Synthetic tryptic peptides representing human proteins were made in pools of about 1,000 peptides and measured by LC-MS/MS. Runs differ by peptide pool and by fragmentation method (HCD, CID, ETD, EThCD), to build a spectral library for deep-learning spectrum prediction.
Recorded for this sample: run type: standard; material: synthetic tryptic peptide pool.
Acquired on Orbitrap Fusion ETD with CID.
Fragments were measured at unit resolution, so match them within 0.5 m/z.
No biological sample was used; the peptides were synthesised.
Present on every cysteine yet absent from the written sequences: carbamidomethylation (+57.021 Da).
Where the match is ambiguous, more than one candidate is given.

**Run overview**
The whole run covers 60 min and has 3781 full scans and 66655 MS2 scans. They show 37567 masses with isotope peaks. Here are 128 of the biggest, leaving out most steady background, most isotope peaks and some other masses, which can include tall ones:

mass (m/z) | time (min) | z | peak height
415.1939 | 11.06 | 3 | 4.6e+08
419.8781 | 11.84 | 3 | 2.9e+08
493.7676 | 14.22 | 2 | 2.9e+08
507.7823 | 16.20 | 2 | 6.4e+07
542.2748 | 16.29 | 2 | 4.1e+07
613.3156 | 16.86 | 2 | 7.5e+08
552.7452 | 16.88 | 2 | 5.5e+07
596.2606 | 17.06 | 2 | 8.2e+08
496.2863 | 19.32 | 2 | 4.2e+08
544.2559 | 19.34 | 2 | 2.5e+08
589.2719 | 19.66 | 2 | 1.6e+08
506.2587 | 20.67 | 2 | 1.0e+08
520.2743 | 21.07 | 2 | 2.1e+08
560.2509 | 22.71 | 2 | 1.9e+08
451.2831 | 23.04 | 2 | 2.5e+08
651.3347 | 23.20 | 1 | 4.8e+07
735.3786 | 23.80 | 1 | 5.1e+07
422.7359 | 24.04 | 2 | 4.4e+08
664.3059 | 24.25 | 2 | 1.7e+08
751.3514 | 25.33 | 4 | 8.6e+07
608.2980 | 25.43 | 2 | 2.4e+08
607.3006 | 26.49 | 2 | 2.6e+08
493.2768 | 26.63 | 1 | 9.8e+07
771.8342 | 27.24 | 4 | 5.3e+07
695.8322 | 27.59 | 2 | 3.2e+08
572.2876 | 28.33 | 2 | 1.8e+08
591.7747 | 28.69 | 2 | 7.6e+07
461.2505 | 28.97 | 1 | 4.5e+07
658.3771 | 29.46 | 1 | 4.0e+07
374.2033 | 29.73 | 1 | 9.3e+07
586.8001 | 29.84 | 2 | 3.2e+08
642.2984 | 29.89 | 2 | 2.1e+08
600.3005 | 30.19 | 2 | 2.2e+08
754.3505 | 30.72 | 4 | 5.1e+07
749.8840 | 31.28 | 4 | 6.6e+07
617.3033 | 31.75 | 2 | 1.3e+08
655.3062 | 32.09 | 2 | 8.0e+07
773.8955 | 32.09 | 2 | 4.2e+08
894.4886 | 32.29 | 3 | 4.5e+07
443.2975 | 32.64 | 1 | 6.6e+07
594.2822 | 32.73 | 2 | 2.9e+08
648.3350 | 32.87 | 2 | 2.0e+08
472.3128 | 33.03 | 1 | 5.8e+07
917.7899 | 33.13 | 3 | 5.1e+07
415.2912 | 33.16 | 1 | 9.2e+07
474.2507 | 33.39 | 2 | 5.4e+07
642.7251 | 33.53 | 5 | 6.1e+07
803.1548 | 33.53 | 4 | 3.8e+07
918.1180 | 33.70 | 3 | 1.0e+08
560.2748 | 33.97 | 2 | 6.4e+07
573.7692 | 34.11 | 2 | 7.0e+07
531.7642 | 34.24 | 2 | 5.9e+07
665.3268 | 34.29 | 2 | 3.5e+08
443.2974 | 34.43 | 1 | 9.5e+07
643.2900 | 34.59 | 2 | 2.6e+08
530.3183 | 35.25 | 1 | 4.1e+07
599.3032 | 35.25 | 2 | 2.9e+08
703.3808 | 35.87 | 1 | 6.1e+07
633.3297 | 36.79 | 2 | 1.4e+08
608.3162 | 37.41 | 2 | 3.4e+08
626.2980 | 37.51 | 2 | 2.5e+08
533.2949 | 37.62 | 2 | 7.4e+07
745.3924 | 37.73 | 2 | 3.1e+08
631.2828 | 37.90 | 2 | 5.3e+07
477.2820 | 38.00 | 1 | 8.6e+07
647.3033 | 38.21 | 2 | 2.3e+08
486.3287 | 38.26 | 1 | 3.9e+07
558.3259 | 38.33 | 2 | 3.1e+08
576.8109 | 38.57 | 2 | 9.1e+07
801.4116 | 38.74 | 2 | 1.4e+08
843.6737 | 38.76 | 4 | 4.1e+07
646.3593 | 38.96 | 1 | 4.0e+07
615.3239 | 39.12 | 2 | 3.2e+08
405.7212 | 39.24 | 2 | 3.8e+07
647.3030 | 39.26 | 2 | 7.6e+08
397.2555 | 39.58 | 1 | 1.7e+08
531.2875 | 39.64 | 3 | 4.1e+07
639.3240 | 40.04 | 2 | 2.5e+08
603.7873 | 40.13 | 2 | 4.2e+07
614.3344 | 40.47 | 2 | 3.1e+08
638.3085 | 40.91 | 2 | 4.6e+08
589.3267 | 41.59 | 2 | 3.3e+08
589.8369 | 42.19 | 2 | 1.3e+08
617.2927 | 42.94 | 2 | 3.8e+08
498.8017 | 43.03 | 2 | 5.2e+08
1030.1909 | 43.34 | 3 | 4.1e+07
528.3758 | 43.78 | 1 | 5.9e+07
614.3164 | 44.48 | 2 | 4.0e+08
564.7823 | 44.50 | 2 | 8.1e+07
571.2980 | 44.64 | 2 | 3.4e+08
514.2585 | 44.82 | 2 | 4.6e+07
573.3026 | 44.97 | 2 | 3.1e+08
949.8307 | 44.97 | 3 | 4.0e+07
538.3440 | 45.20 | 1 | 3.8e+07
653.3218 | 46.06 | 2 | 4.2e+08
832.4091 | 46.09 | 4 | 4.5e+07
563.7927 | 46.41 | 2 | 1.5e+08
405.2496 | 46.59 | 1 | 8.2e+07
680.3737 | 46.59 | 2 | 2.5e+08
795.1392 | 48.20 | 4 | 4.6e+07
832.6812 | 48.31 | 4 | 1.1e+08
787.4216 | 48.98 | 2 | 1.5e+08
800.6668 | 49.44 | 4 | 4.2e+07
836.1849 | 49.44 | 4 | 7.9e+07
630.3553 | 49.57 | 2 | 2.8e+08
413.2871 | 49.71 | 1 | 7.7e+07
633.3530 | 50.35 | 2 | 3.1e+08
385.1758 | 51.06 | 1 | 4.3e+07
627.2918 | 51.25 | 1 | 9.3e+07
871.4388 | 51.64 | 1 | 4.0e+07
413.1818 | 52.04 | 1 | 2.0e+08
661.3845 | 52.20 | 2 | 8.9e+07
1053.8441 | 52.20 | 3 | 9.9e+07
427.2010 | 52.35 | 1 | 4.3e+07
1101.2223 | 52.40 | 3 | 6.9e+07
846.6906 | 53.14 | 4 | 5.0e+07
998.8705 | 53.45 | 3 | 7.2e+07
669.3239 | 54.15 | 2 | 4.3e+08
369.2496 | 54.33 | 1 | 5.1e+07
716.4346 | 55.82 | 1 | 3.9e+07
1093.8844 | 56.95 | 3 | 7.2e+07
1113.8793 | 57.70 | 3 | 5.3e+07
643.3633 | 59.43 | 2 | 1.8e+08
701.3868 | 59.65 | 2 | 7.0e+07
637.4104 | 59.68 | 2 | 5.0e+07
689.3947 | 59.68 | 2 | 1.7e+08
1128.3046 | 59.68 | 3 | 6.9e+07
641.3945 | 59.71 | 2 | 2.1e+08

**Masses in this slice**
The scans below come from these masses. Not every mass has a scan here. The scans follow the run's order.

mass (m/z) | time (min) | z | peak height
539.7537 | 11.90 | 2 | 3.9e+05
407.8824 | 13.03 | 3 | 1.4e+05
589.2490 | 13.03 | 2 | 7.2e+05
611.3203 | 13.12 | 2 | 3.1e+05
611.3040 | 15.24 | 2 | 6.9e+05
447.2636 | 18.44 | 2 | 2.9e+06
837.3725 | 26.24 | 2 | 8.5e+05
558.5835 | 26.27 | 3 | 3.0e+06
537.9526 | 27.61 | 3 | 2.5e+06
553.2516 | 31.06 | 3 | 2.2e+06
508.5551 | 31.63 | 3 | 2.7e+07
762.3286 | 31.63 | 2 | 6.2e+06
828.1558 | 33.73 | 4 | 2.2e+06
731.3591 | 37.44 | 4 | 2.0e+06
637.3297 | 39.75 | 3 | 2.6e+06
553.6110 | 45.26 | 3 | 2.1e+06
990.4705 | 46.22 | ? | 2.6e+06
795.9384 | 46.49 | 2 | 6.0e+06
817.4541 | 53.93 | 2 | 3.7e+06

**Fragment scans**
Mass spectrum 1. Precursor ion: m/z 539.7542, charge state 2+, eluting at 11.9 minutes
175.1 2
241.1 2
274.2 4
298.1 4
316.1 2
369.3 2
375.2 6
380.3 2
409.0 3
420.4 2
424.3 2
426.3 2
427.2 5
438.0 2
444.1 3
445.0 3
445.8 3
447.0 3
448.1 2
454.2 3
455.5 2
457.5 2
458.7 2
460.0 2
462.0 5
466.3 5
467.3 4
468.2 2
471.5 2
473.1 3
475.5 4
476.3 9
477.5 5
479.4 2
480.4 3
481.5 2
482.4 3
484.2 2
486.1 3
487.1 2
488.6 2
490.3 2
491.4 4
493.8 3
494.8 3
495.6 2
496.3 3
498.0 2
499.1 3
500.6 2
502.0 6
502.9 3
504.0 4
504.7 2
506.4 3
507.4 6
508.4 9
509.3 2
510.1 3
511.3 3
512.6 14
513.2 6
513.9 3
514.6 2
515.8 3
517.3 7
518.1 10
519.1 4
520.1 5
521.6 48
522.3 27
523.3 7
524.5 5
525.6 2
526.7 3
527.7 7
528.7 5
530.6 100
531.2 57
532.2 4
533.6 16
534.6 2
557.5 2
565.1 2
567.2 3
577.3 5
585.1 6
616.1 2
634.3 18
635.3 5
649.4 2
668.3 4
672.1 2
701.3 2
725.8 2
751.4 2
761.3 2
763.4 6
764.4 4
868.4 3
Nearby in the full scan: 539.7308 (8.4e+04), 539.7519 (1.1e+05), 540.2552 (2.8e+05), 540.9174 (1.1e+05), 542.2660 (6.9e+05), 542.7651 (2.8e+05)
Interpreted peaks: 175.1 [y1 +R]; 274.2 [y2 +V]; 375.2 [y3 +T]; 476.3 [y4 +T]; 577.3 [y5 +T]; 634.3 [y6 +G]; 763.4 [y7 +E]; 316.1 [b3 +EGE]; 502.0 [b5 +EG]; 298.1 [b3-H2O]; 427.2 [b4-H2O]; 530.6 [p-H2O 2+]; 635.3 [y6 isotope]
Potential peptides: {"EGEEGTTTVR": "very strong"}

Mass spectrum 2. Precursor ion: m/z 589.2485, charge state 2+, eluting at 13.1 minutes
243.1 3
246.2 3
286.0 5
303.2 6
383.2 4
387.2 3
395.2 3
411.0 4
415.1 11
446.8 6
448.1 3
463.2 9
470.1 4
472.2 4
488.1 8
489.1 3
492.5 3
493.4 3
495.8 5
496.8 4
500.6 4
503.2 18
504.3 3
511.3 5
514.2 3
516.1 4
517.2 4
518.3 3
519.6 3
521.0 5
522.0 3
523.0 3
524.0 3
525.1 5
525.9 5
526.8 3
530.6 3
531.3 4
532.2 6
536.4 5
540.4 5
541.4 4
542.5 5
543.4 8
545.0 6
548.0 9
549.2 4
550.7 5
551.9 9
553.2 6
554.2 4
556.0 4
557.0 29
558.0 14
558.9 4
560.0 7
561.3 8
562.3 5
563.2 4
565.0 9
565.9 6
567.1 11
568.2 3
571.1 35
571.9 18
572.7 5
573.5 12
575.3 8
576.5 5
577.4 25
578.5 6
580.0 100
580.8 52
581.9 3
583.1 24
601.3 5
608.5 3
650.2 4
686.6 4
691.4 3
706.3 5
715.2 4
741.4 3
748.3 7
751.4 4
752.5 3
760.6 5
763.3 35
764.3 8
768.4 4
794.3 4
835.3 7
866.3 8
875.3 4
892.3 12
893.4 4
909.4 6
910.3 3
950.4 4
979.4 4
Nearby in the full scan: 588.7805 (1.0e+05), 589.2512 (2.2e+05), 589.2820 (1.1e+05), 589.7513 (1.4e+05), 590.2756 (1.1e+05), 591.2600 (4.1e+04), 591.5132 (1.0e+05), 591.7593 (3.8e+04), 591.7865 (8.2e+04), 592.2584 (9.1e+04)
Interpreted peaks: 246.2 [y2 +AR]; 303.2 [y3 +G]; 463.2 [y4 +C]; 577.4 [y5 +N]; 706.3 [y6 +E]; 763.3 [y7 +G]; 892.3 [y8 +E]; 503.2 [y9 2+ +I]; 415.1 [b4]; 472.2 [b5 +G]; 601.3 [b6 +E]; 715.2 [b7 +N]; 875.3 [b8 +C]; 551.9 [y10-H2O 2+]; 387.2 [a4]; 580.0 [p-H2O 2+]; 578.5 [y5 isotope]; 764.3 [y7 isotope]; 893.4 [y8 isotope]
Potential peptides: {"GDIEGENCGAR": "very strong"}

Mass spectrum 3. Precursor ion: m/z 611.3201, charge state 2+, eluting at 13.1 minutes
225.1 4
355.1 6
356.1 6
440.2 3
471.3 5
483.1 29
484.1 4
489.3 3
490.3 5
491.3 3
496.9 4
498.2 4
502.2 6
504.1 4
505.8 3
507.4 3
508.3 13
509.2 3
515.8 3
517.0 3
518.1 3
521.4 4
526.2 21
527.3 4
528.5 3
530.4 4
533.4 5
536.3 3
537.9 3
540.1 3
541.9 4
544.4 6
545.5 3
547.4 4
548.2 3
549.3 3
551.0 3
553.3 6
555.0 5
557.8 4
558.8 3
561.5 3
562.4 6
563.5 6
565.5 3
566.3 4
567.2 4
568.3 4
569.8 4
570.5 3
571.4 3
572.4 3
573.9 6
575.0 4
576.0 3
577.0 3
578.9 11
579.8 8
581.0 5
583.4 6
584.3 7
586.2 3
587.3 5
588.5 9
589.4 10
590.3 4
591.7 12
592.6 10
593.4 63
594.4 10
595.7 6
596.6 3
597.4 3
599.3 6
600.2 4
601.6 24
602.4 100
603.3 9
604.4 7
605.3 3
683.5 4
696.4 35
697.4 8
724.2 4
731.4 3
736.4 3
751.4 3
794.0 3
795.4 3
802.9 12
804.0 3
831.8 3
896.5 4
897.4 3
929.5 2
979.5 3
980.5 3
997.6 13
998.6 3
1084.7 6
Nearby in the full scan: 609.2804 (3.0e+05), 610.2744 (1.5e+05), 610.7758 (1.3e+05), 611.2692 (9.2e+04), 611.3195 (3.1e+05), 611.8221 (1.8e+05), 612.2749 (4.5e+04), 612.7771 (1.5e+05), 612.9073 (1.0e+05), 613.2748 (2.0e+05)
Interpreted peaks: 471.3 [y4]; 599.3 [y5 +Q]; 696.4 [y6 +P]; 795.4 [y7 +V]; 896.5 [y8 +T]; 997.6 [y9 +T]; 225.1 [b2 +HS]; 526.2 [b5 +TTV]; 751.4 [b7 +PQ]; 979.5 [y9-H2O]; 508.3 [b5-H2O]; 602.4 [p-H2O 2+]; 509.2 [b5-H2O isotope]; 527.3 [b5 isotope]; 697.4 [y6 isotope]; 897.4 [y8 isotope]; 998.6 [y9 isotope]
Potential peptides: {"HSTTVPQPQAR": "very strong"}

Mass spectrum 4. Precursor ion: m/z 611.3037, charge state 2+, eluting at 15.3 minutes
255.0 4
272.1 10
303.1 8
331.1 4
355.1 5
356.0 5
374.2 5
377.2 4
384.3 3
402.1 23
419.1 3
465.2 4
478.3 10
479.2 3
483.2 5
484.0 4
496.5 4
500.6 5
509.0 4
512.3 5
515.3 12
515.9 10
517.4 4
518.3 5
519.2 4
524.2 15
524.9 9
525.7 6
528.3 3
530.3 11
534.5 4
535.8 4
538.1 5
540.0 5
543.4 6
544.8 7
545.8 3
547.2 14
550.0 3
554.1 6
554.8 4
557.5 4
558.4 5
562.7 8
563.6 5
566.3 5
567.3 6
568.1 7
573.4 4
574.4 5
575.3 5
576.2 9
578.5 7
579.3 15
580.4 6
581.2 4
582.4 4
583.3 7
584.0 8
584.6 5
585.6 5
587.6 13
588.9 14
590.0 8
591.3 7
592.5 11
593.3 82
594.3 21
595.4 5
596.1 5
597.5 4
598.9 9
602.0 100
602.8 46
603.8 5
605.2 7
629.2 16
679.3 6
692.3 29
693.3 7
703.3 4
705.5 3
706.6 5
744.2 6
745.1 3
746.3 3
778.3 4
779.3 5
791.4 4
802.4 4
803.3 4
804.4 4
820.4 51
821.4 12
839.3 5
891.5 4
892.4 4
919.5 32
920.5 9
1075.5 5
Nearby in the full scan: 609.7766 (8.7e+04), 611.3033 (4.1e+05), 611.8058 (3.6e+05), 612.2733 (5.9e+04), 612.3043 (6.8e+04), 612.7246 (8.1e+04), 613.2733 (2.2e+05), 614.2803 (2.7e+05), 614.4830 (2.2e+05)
Interpreted peaks: 377.2 [y3 +TEK]; 478.3 [y4 +T]; 593.3 [y5 +D]; 692.3 [y6 +V]; 820.4 [y7 +Q]; 919.5 [y8 +V]; 524.2 [y9 2+ +Q]; 303.1 [b3 +SSQ]; 402.1 [b4 +V]; 530.3 [b5 +Q]; 629.2 [b6 +V]; 744.2 [b7 +D]; 1075.5 [b10 +TTE]; 575.3 [y5-H2O]; 576.2 [y5-NH3]; 802.4 [y7-H2O]; 803.3 [y7-NH3]; 515.3 [y9-H2O 2+]; 384.3 [b4-H2O]; 512.3 [b5-H2O]; 374.2 [a4]; 602.0 [p-H2O 2+]; 479.2 [y4 isotope]; 594.3 [y5 isotope]; 693.3 [y6 isotope]; 745.1 [b7 isotope]; 821.4 [y7 isotope]; 920.5 [y8 isotope]
Potential peptides: {"SSQVQVDTTEK": "very strong"}

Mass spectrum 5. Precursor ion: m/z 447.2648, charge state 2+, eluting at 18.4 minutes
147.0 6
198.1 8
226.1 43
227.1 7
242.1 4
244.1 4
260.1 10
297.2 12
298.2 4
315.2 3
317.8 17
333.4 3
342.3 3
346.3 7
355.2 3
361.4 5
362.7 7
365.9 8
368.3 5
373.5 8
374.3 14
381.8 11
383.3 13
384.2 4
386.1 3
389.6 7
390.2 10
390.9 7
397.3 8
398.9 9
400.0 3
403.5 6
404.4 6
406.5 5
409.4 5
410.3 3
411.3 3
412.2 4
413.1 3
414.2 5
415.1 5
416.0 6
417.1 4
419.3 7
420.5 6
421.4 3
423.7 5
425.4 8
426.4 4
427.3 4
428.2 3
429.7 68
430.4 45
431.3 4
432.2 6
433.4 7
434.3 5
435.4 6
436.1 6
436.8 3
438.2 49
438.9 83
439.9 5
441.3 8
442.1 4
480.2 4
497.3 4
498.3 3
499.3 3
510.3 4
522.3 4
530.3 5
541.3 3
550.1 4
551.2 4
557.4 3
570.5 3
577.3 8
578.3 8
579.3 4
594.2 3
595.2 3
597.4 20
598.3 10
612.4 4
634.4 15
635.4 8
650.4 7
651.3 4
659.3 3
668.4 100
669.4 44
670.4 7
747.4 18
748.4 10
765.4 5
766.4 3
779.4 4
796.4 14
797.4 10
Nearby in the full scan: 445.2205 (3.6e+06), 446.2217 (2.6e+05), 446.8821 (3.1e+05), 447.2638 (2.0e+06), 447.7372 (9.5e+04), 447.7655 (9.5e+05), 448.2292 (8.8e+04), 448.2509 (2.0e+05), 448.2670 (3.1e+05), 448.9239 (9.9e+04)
Interpreted peaks: 147.0 [y1 +K]; 260.1 [y2 +L]; 397.3 [y3 +H]; 597.4 [y5 +SL]; 668.4 [y6 +A]; 796.4 [y7 +Q]; 398.9 [y7 2+]; 226.1 [b2 +PQ]; 297.2 [b3 +A]; 497.3 [b5 +SL]; 634.4 [b6 +H]; 317.8 [b6 2+]; 747.4 [b7 +L]; 374.3 [b7 2+]; 650.4 [y6-H2O]; 480.2 [b5-NH3]; 438.2 [p-H2O 2+]; 598.3 [y5 isotope]; 635.4 [b6 isotope]; 669.4 [y6 isotope]; 748.4 [b7 isotope]; 797.4 [y7 isotope]
Potential peptides: {"PQASLHLK": "very strong"}

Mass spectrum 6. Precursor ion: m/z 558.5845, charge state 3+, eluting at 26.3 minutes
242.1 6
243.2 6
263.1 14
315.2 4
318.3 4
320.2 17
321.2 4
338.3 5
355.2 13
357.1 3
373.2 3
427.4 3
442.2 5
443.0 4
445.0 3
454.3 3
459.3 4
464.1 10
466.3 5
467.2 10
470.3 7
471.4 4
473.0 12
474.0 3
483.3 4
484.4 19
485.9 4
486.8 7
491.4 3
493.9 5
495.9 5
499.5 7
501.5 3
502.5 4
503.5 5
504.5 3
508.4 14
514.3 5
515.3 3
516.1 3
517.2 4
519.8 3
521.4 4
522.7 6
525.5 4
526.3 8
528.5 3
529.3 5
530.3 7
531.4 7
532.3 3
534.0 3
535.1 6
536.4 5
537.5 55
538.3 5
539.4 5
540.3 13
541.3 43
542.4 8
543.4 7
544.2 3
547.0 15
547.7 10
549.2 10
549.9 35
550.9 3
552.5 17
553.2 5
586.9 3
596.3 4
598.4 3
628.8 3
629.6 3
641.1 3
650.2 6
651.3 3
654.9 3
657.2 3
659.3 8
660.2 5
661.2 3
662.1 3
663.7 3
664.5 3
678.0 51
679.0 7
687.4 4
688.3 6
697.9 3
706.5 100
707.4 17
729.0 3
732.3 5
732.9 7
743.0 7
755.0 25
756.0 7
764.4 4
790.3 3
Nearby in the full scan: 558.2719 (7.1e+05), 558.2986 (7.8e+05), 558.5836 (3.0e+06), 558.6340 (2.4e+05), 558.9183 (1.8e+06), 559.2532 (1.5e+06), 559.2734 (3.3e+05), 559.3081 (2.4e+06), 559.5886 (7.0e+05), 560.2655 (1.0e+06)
Interpreted peaks: 263.1 [y2 +PM[Oxidation]]; 320.2 [y3 +G]; 483.3 [y4 +Y]; 540.3 [y5 +G]; 790.3 [y7 +LH]; 508.4 [y9 2+ +PQ]; 517.2 [b4]; 659.3 [b6 +AA]; 678.0 [b12 2+]; 706.5 [b13 2+ +G]; 755.0 [b14 2+ +P]
Potential peptides: {"SEHYAAPQLHGYGPM[Oxidation]": "very strong"}

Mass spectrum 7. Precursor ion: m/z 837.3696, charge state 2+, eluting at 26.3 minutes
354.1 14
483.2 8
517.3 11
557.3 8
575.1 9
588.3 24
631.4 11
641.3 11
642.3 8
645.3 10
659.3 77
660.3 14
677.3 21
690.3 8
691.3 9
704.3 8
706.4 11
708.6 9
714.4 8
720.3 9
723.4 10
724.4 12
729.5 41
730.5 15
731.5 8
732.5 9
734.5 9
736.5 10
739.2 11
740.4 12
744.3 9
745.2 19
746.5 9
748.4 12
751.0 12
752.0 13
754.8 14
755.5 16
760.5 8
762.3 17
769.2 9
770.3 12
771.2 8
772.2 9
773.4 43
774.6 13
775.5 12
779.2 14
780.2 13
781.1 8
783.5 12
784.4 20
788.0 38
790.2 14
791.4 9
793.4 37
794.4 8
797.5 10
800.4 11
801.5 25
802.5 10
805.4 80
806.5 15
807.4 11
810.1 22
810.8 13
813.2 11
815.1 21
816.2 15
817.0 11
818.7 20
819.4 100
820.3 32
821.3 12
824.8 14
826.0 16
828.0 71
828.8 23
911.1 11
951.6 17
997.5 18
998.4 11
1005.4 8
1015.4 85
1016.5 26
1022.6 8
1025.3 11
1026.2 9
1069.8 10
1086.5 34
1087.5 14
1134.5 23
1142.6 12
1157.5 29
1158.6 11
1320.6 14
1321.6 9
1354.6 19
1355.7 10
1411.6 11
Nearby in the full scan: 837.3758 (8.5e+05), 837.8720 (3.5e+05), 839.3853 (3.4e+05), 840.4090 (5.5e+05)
Same neutral mass as scan 6, at another charge and at about the same time. Recurring here: that scan's b4, b6, y4 and y7.
Interpreted peaks: 483.2 [y4]; 677.3 [y6 +HG]; 790.2 [y7 +L]; 1015.4 [y9 +PQ]; 1086.5 [y10 +A]; 1157.5 [y11 +A]; 1320.6 [y12 +Y]; 729.5 [y13 2+ +H]; 354.1 [b3 +SEH]; 517.3 [b4 +Y]; 588.3 [b5 +A]; 659.3 [b6 +A]; 997.5 [b9 +PQL]; 1134.5 [b10 +H]; 1354.6 [b12 +GY]; 1411.6 [b13 +G]; 641.3 [b6-H2O]; 828.0 [p-H2O 2+]; 660.3 [b6 isotope]; 791.4 [y7 isotope]; 1016.5 [y9 isotope]; 1087.5 [y10 isotope]; 1158.6 [y11 isotope]; 1321.6 [y12 isotope]; 1355.7 [b12 isotope]
Potential peptides: {"SEHYAAPQLHGYGPM[Oxidation]": "very strong"}

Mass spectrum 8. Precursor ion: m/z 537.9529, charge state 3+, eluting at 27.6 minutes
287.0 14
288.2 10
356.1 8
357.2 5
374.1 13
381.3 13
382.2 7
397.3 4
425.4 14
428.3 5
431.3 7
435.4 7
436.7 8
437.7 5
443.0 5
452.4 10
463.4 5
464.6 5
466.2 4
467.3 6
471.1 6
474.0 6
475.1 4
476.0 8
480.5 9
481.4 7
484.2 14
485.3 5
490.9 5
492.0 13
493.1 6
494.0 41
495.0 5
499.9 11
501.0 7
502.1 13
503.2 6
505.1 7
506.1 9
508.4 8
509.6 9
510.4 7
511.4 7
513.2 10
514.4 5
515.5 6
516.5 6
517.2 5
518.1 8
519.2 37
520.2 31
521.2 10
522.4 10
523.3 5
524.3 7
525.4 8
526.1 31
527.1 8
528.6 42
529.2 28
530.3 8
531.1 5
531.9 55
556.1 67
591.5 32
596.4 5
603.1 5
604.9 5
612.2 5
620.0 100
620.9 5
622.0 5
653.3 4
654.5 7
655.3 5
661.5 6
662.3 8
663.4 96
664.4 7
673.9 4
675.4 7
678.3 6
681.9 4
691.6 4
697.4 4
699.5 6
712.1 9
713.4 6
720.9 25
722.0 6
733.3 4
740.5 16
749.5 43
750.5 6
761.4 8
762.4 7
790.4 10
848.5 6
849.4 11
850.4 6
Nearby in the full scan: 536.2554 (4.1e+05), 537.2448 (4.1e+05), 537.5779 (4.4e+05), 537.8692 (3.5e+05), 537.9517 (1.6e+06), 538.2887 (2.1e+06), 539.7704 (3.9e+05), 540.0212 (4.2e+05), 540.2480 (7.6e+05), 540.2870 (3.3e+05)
Interpreted peaks: 492.0 [y9 2+]; 556.1 [y11 2+ +GA]; 591.5 [y12 2+ +A]; 620.0 [y13 2+ +G]; 663.4 [y14 2+ +S]; 720.9 [y15 2+ +D]; 749.5 [y16 2+ +G]; 519.2 [y17 3+ +G]; 287.0 [b4]; 374.1 [b5 +S]; 502.1 [b7 +GA]; 356.1 [b5-H2O]; 484.2 [b7-H2O]; 740.5 [y7 or y16-H2O 2+]; 531.9 [p-H2O 3+]; 485.3 [b7-H2O isotope]; 503.2 [b7 isotope]
Potential peptides: {"GGGDSGAGALERGVAPIK": "very strong"}

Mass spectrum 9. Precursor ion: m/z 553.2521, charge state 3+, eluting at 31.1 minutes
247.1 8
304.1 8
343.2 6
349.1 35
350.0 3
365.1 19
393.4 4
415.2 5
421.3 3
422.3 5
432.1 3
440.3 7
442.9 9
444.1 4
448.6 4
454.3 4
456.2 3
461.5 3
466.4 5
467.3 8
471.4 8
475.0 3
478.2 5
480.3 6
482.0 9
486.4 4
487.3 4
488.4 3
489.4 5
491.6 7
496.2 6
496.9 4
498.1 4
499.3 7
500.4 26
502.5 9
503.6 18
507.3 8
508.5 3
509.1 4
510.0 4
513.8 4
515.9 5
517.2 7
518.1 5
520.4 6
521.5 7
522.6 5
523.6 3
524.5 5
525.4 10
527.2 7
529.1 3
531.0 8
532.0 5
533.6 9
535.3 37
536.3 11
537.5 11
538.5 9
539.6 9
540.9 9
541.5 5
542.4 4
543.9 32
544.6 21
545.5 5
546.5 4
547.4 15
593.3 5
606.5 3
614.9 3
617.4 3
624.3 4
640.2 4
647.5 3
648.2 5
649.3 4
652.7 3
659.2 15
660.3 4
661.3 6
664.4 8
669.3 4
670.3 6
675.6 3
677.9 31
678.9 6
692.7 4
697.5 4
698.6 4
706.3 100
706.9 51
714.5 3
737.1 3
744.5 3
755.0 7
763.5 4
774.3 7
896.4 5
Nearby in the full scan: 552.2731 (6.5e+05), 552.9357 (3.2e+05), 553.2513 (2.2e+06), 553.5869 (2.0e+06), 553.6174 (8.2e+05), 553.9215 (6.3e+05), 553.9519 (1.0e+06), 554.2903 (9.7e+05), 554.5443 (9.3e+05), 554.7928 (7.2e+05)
Compared with scan 7, the neutral mass is about 15.99 Da lighter. Recurring here: that scan's b4 and b6. Shifted by that mass: that scan's y6 to 661.3, y7 to 774.3.
Interpreted peaks: 247.1 [y2 +PM]; 304.1 [y3 +G]; 661.3 [y6 +HGY]; 774.3 [y7 +L]; 500.4 [y9 2+ +PQ]; 517.2 [b4]; 659.2 [b6 +AA]; 442.9 [b8 2+ +PQ]; 677.9 [b12 2+]; 706.3 [b13 2+ +G]; 503.6 [b14 3+ +P]; 547.4 [p-H2O 3+]; 660.3 [b6 isotope]
Potential peptides: {"SEHYAAPQLHGYGPM": "very strong"}

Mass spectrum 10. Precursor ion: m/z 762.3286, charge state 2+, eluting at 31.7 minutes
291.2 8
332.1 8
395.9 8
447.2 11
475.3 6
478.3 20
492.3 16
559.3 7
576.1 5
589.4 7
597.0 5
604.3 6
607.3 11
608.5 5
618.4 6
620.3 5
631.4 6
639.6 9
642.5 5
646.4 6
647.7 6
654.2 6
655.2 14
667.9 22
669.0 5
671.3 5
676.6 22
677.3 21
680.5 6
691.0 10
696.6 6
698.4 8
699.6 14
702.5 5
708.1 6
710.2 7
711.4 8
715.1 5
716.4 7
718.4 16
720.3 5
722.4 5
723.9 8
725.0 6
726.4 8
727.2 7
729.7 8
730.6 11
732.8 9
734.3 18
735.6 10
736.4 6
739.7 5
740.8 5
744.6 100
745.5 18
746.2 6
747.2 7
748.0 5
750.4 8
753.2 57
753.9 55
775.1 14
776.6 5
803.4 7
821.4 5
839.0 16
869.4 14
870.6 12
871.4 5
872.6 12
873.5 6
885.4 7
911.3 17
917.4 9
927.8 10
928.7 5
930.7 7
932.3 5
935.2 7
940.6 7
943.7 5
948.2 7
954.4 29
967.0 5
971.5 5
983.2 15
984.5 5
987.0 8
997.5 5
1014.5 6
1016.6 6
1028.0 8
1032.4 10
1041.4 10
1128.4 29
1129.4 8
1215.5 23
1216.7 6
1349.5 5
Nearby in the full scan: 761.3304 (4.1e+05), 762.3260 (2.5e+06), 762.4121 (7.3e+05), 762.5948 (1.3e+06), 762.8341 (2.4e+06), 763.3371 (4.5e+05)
Interpreted peaks: 492.3 [y4]; 607.3 [y5 +D]; 722.4 [y6 +D]; 869.4 [y7 +F]; 984.5 [y8 +D]; 1041.4 [y9 +G]; 1128.4 [y10 +S]; 1215.5 [y11 +S]; 677.3 [y12 2+ +H]; 734.3 [y13 2+ +N]; 655.2 [b7]; 917.4 [b9 +FD]; 1032.4 [b10 +D]; 1349.5 [b13 +GFL]; 475.3 [y4-NH3]; 667.9 [y12-H2O 2+]; 753.2 [p-H2O 2+]; 1129.4 [y10 isotope]; 1216.7 [y11 isotope]
Potential peptides: {"GNHSSGDFDDGFLR": "very strong"}

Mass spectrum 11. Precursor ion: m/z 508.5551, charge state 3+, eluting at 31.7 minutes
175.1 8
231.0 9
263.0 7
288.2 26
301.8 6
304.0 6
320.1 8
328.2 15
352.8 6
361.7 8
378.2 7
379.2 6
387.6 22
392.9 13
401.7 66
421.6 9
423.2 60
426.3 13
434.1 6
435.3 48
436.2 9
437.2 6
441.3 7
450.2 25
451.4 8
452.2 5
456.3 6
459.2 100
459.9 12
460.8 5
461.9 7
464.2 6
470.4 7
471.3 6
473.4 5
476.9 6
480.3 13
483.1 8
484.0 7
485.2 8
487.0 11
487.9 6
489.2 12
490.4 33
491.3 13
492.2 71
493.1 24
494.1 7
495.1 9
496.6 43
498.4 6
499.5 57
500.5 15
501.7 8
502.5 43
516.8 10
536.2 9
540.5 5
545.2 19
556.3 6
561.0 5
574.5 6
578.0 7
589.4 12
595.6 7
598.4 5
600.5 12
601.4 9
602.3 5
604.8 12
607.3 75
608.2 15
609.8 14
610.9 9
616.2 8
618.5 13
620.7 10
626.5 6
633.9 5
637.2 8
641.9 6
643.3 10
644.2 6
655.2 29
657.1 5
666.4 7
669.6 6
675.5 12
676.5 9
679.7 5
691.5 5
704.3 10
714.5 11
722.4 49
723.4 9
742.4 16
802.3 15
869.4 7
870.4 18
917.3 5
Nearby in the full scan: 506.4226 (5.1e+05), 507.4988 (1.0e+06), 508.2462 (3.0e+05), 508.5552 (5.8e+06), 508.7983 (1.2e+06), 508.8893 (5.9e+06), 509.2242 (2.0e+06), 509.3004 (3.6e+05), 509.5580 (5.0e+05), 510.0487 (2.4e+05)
Same neutral mass as scan 10, in a different charge state and at about the same time. Shared peaks include scan 10's b7, b9, y4, y5, y6 and y7.
Interpreted peaks: 175.1 [y1 +R]; 288.2 [y2 +L]; 435.3 [y3 +F]; 492.2 [y4 +G]; 607.3 [y5 +D]; 722.4 [y6 +D]; 361.7 [y6 2+]; 869.4 [y7 +F]; 483.1 [b5]; 655.2 [b7 +GD]; 328.2 [b7 2+]; 802.3 [b8 +F]; 401.7 [b8 2+]; 917.3 [b9 +D]; 459.2 [b9 2+]; 516.8 [b10 2+ +D]; 545.2 [b11 2+ +G]; 675.5 [b13 2+ +FL]; 704.3 [y6-H2O]; 637.2 [b7-H2O]; 450.2 [b9-H2O 2+]; 536.2 [b11-H2O 2+]; 609.8 [b12-H2O 2+]; 502.5 [p-H2O 3+]; 436.2 [y3 isotope]; 493.1 [y4 isotope]; 723.4 [y6 isotope]
Potential peptides: {"GNHSSGDFDDGFLR": "very strong"}

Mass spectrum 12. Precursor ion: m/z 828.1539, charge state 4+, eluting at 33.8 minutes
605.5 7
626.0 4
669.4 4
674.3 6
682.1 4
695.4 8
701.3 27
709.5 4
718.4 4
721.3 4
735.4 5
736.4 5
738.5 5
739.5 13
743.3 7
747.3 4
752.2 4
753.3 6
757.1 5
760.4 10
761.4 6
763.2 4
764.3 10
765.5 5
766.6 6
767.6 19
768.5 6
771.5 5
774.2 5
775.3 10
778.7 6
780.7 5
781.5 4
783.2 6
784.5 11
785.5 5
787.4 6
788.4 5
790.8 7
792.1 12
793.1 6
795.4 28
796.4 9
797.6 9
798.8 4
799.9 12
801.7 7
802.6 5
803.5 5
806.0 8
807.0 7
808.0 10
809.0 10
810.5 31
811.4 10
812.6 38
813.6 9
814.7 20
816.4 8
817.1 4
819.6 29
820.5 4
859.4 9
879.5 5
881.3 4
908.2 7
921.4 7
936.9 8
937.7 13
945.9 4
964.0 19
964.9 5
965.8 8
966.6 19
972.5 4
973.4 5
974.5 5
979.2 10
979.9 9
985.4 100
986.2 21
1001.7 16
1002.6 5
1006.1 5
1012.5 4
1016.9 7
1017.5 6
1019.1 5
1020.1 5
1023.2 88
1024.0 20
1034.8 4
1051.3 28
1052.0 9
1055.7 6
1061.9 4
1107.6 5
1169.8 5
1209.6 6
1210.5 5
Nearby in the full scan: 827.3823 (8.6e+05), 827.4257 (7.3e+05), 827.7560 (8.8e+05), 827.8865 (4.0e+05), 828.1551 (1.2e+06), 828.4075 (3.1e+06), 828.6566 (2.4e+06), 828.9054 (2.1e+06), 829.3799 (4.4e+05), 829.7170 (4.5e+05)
Interpreted peaks: 674.3 [y6]; 787.4 [y7 +I]; 972.5 [y9 +GK]; 812.6 [y14 2+]; 1051.3 [y18 2+]; 701.3 [y18 3+]; 985.4 [y26 3+]; 1023.2 [y27 3+ +L]; 735.4 [b7]; 1209.6 [b11]; 775.3 [b14 2+ +PEL]; 1210.5 [b11 isotope]
Potential peptides: {"DQLGSSFHSHLPELHM[Oxidation]FQ[Deamidated]TQGKIGNQVEK": "weak", "DQLGSSFHSHLPELHM[Oxidation]FQTQ[Deamidated]GKIGNQVEK": "weak", "DQLGSSFHSHLPELHM[Oxidation]FQTQGKIGNQ[Deamidated]VEK": "very weak", "DQLGSSFHSHLPELHM[Oxidation]FQTQGKIGN[Deamidated]QVEK": "very weak"}

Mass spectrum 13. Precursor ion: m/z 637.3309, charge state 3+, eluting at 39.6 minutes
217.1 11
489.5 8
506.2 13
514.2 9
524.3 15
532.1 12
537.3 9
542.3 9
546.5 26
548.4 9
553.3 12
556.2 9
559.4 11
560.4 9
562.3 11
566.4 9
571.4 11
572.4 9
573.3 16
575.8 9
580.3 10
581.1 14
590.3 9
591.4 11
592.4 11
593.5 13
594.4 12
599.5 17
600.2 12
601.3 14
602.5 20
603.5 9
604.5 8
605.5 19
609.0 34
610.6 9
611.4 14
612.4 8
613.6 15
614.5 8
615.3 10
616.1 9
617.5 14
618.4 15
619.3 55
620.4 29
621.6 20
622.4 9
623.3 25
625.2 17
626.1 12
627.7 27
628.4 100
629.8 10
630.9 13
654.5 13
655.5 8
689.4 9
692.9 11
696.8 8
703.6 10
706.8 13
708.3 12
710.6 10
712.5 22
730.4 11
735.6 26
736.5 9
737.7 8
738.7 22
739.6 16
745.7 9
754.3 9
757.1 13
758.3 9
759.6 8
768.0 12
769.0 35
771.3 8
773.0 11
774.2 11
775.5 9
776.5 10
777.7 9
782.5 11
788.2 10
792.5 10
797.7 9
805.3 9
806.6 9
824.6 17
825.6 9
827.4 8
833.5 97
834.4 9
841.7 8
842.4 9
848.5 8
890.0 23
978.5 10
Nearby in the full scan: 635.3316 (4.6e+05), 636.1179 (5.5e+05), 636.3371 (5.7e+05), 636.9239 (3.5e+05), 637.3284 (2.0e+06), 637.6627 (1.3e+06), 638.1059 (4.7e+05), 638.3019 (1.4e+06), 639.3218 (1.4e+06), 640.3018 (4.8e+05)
Interpreted peaks: 769.0 [y16 2+]; 602.5 [b5]; 689.4 [b6 +S]; 776.5 [b7 +S]; 628.4 [b12 2+]; 619.3 [b12-H2O 2+]; 712.5 [y8 or y15 2+]; 833.5 [b8 or y17 2+]; 603.5 [b5 isotope]
Potential peptides: {"MLELDSSGHLDGPGGAILK": "very strong"}

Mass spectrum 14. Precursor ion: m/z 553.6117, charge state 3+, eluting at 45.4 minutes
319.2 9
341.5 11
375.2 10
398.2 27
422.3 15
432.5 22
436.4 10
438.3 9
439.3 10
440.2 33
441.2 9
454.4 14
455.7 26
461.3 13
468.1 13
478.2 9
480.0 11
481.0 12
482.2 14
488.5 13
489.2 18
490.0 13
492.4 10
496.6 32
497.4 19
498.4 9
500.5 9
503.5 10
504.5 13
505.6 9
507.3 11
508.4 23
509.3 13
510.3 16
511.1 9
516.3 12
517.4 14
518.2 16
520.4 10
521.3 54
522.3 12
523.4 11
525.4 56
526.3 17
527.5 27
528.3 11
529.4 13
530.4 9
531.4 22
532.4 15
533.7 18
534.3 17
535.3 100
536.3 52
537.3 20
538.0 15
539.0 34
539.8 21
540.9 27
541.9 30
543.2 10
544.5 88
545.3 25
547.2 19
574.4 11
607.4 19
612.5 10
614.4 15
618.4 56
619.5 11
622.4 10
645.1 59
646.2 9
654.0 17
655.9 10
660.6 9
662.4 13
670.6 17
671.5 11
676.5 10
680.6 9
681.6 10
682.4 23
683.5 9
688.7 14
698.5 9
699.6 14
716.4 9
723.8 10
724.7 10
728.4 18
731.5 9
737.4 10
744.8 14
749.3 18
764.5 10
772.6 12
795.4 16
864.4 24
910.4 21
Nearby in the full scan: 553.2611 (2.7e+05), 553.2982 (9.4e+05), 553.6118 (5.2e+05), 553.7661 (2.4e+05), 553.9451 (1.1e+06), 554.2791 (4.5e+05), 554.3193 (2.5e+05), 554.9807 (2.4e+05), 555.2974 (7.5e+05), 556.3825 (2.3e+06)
Interpreted peaks: 319.2 [y3 +DGK]; 618.4 [y6 +GEL]; 749.3 [y7 +M]; 864.4 [y8 +D]; 422.3 [b4]; 682.4 [b6 +FL]; 795.4 [b7 +L]; 521.3 [b9 2+ +DM]; 614.4 [b11 2+ +GE]; 728.4 [b13 2+ +LD]; 683.5 [b6 isotope]
Potential peptides: {"NHVAFLLDMGELDGK": "very strong"}

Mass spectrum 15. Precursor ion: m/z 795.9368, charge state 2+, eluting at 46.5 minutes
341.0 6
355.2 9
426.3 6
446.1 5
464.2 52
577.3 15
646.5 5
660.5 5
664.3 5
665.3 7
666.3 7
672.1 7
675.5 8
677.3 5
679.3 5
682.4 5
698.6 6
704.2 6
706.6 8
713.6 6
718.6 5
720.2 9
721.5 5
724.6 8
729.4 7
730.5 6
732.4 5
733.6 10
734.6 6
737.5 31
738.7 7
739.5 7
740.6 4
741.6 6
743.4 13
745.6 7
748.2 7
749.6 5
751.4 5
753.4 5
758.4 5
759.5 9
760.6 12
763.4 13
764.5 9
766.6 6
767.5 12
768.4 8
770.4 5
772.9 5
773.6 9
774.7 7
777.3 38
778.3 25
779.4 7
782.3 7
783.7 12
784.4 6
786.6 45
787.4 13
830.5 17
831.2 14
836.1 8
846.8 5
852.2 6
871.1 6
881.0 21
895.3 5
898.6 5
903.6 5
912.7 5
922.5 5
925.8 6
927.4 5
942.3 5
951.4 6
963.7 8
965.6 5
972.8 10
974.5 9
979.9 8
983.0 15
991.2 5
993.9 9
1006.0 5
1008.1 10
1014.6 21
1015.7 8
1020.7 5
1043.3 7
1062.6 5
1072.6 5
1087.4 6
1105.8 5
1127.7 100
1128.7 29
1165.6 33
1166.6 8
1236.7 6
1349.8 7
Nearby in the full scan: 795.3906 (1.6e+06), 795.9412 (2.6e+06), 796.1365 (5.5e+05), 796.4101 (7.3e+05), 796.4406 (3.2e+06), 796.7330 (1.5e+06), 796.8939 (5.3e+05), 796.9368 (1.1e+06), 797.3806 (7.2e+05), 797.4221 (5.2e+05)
Interpreted peaks: 464.2 [y4]; 577.3 [y5 +L]; 1165.6 [y11]; 1236.7 [y12 +A]; 1349.8 [y13 +L]; 355.2 [b3 +IQL]; 426.3 [b4 +A]; 830.5 [b8]; 1014.6 [b10 +LA]; 1127.7 [b11 +L]; 446.1 [y4-H2O]; 743.4 [b14 2+ or y7-H2O]; 786.6 [p-H2O 2+]; 1015.7 [b10 isotope]; 1128.7 [b11 isotope]; 1166.6 [y11 isotope]
Potential peptides: {"IQLAPAVHLALPTCS": "very strong"}

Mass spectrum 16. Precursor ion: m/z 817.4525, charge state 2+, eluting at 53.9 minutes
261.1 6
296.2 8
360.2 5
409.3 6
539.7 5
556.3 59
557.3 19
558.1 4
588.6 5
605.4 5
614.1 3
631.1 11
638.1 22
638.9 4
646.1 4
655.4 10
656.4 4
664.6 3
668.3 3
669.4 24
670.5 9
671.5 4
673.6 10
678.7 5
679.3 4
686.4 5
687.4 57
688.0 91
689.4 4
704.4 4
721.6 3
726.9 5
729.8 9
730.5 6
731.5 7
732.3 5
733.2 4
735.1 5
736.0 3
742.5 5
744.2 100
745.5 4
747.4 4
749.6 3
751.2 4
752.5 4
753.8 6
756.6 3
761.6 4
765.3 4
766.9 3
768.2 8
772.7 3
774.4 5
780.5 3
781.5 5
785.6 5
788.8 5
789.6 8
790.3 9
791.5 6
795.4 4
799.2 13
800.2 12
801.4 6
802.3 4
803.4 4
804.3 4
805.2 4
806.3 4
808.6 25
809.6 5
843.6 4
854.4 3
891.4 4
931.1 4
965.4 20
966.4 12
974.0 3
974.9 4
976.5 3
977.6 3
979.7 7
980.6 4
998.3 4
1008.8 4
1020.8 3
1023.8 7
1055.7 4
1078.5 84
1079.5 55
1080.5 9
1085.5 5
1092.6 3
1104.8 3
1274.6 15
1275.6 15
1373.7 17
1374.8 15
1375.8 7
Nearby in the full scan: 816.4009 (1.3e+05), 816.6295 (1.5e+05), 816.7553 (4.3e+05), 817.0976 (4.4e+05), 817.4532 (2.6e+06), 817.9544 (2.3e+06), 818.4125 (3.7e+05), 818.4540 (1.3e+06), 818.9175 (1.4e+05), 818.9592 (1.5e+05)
Interpreted peaks: 261.1 [y2 +IE]; 360.2 [y3 +V]; 556.3 [y5 +PV]; 669.4 [y6 +L]; 1092.6 [y9 +LYF]; 655.4 [b5]; 965.4 [b7 +YF]; 1078.5 [b8 +L]; 1274.6 [b10 +PV]; 638.1 [b10 2+]; 1373.7 [b11 +V]; 687.4 [b11 2+]; 744.2 [b12 2+ +I]; 808.6 [p-H2O 2+]; 557.3 [y5 isotope]; 656.4 [b5 isotope]; 670.5 [y6 isotope]; 966.4 [b7 isotope]; 1079.5 [b8 isotope]; 1275.6 [b10 isotope]; 1374.8 [b11 isotope]
Potential peptides: {"RQQELYFLPVVIE": "very strong"}

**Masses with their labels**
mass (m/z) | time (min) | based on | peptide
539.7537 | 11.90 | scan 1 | EGEEGTTTVR
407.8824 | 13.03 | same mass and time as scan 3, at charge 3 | HSTTVPQPQAR
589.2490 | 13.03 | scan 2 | GDIEGENCGAR
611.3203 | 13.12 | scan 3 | HSTTVPQPQAR
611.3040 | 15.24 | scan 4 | SSQVQVDTTEK
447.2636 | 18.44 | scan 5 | PQASLHLK
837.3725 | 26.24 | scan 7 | SEHYAAPQLHGYGPM[Oxidation]
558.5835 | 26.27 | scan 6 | SEHYAAPQLHGYGPM[Oxidation]
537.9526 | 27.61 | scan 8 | GGGDSGAGALERGVAPIK
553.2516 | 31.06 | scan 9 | SEHYAAPQLHGYGPM
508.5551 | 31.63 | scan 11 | GNHSSGDFDDGFLR
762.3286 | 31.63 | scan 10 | GNHSSGDFDDGFLR
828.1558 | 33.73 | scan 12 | DQLGSSFHSHLPELHM[Oxidation]FQ[Deamidated]TQGKIGNQVEK (site uncertain)
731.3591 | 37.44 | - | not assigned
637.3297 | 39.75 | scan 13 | MLELDSSGHLDGPGGAILK
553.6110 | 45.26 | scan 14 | NHVAFLLDMGELDGK
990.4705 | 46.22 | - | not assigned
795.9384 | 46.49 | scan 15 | IQLAPAVHLALPTCS
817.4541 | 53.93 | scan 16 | RQQELYFLPVVIE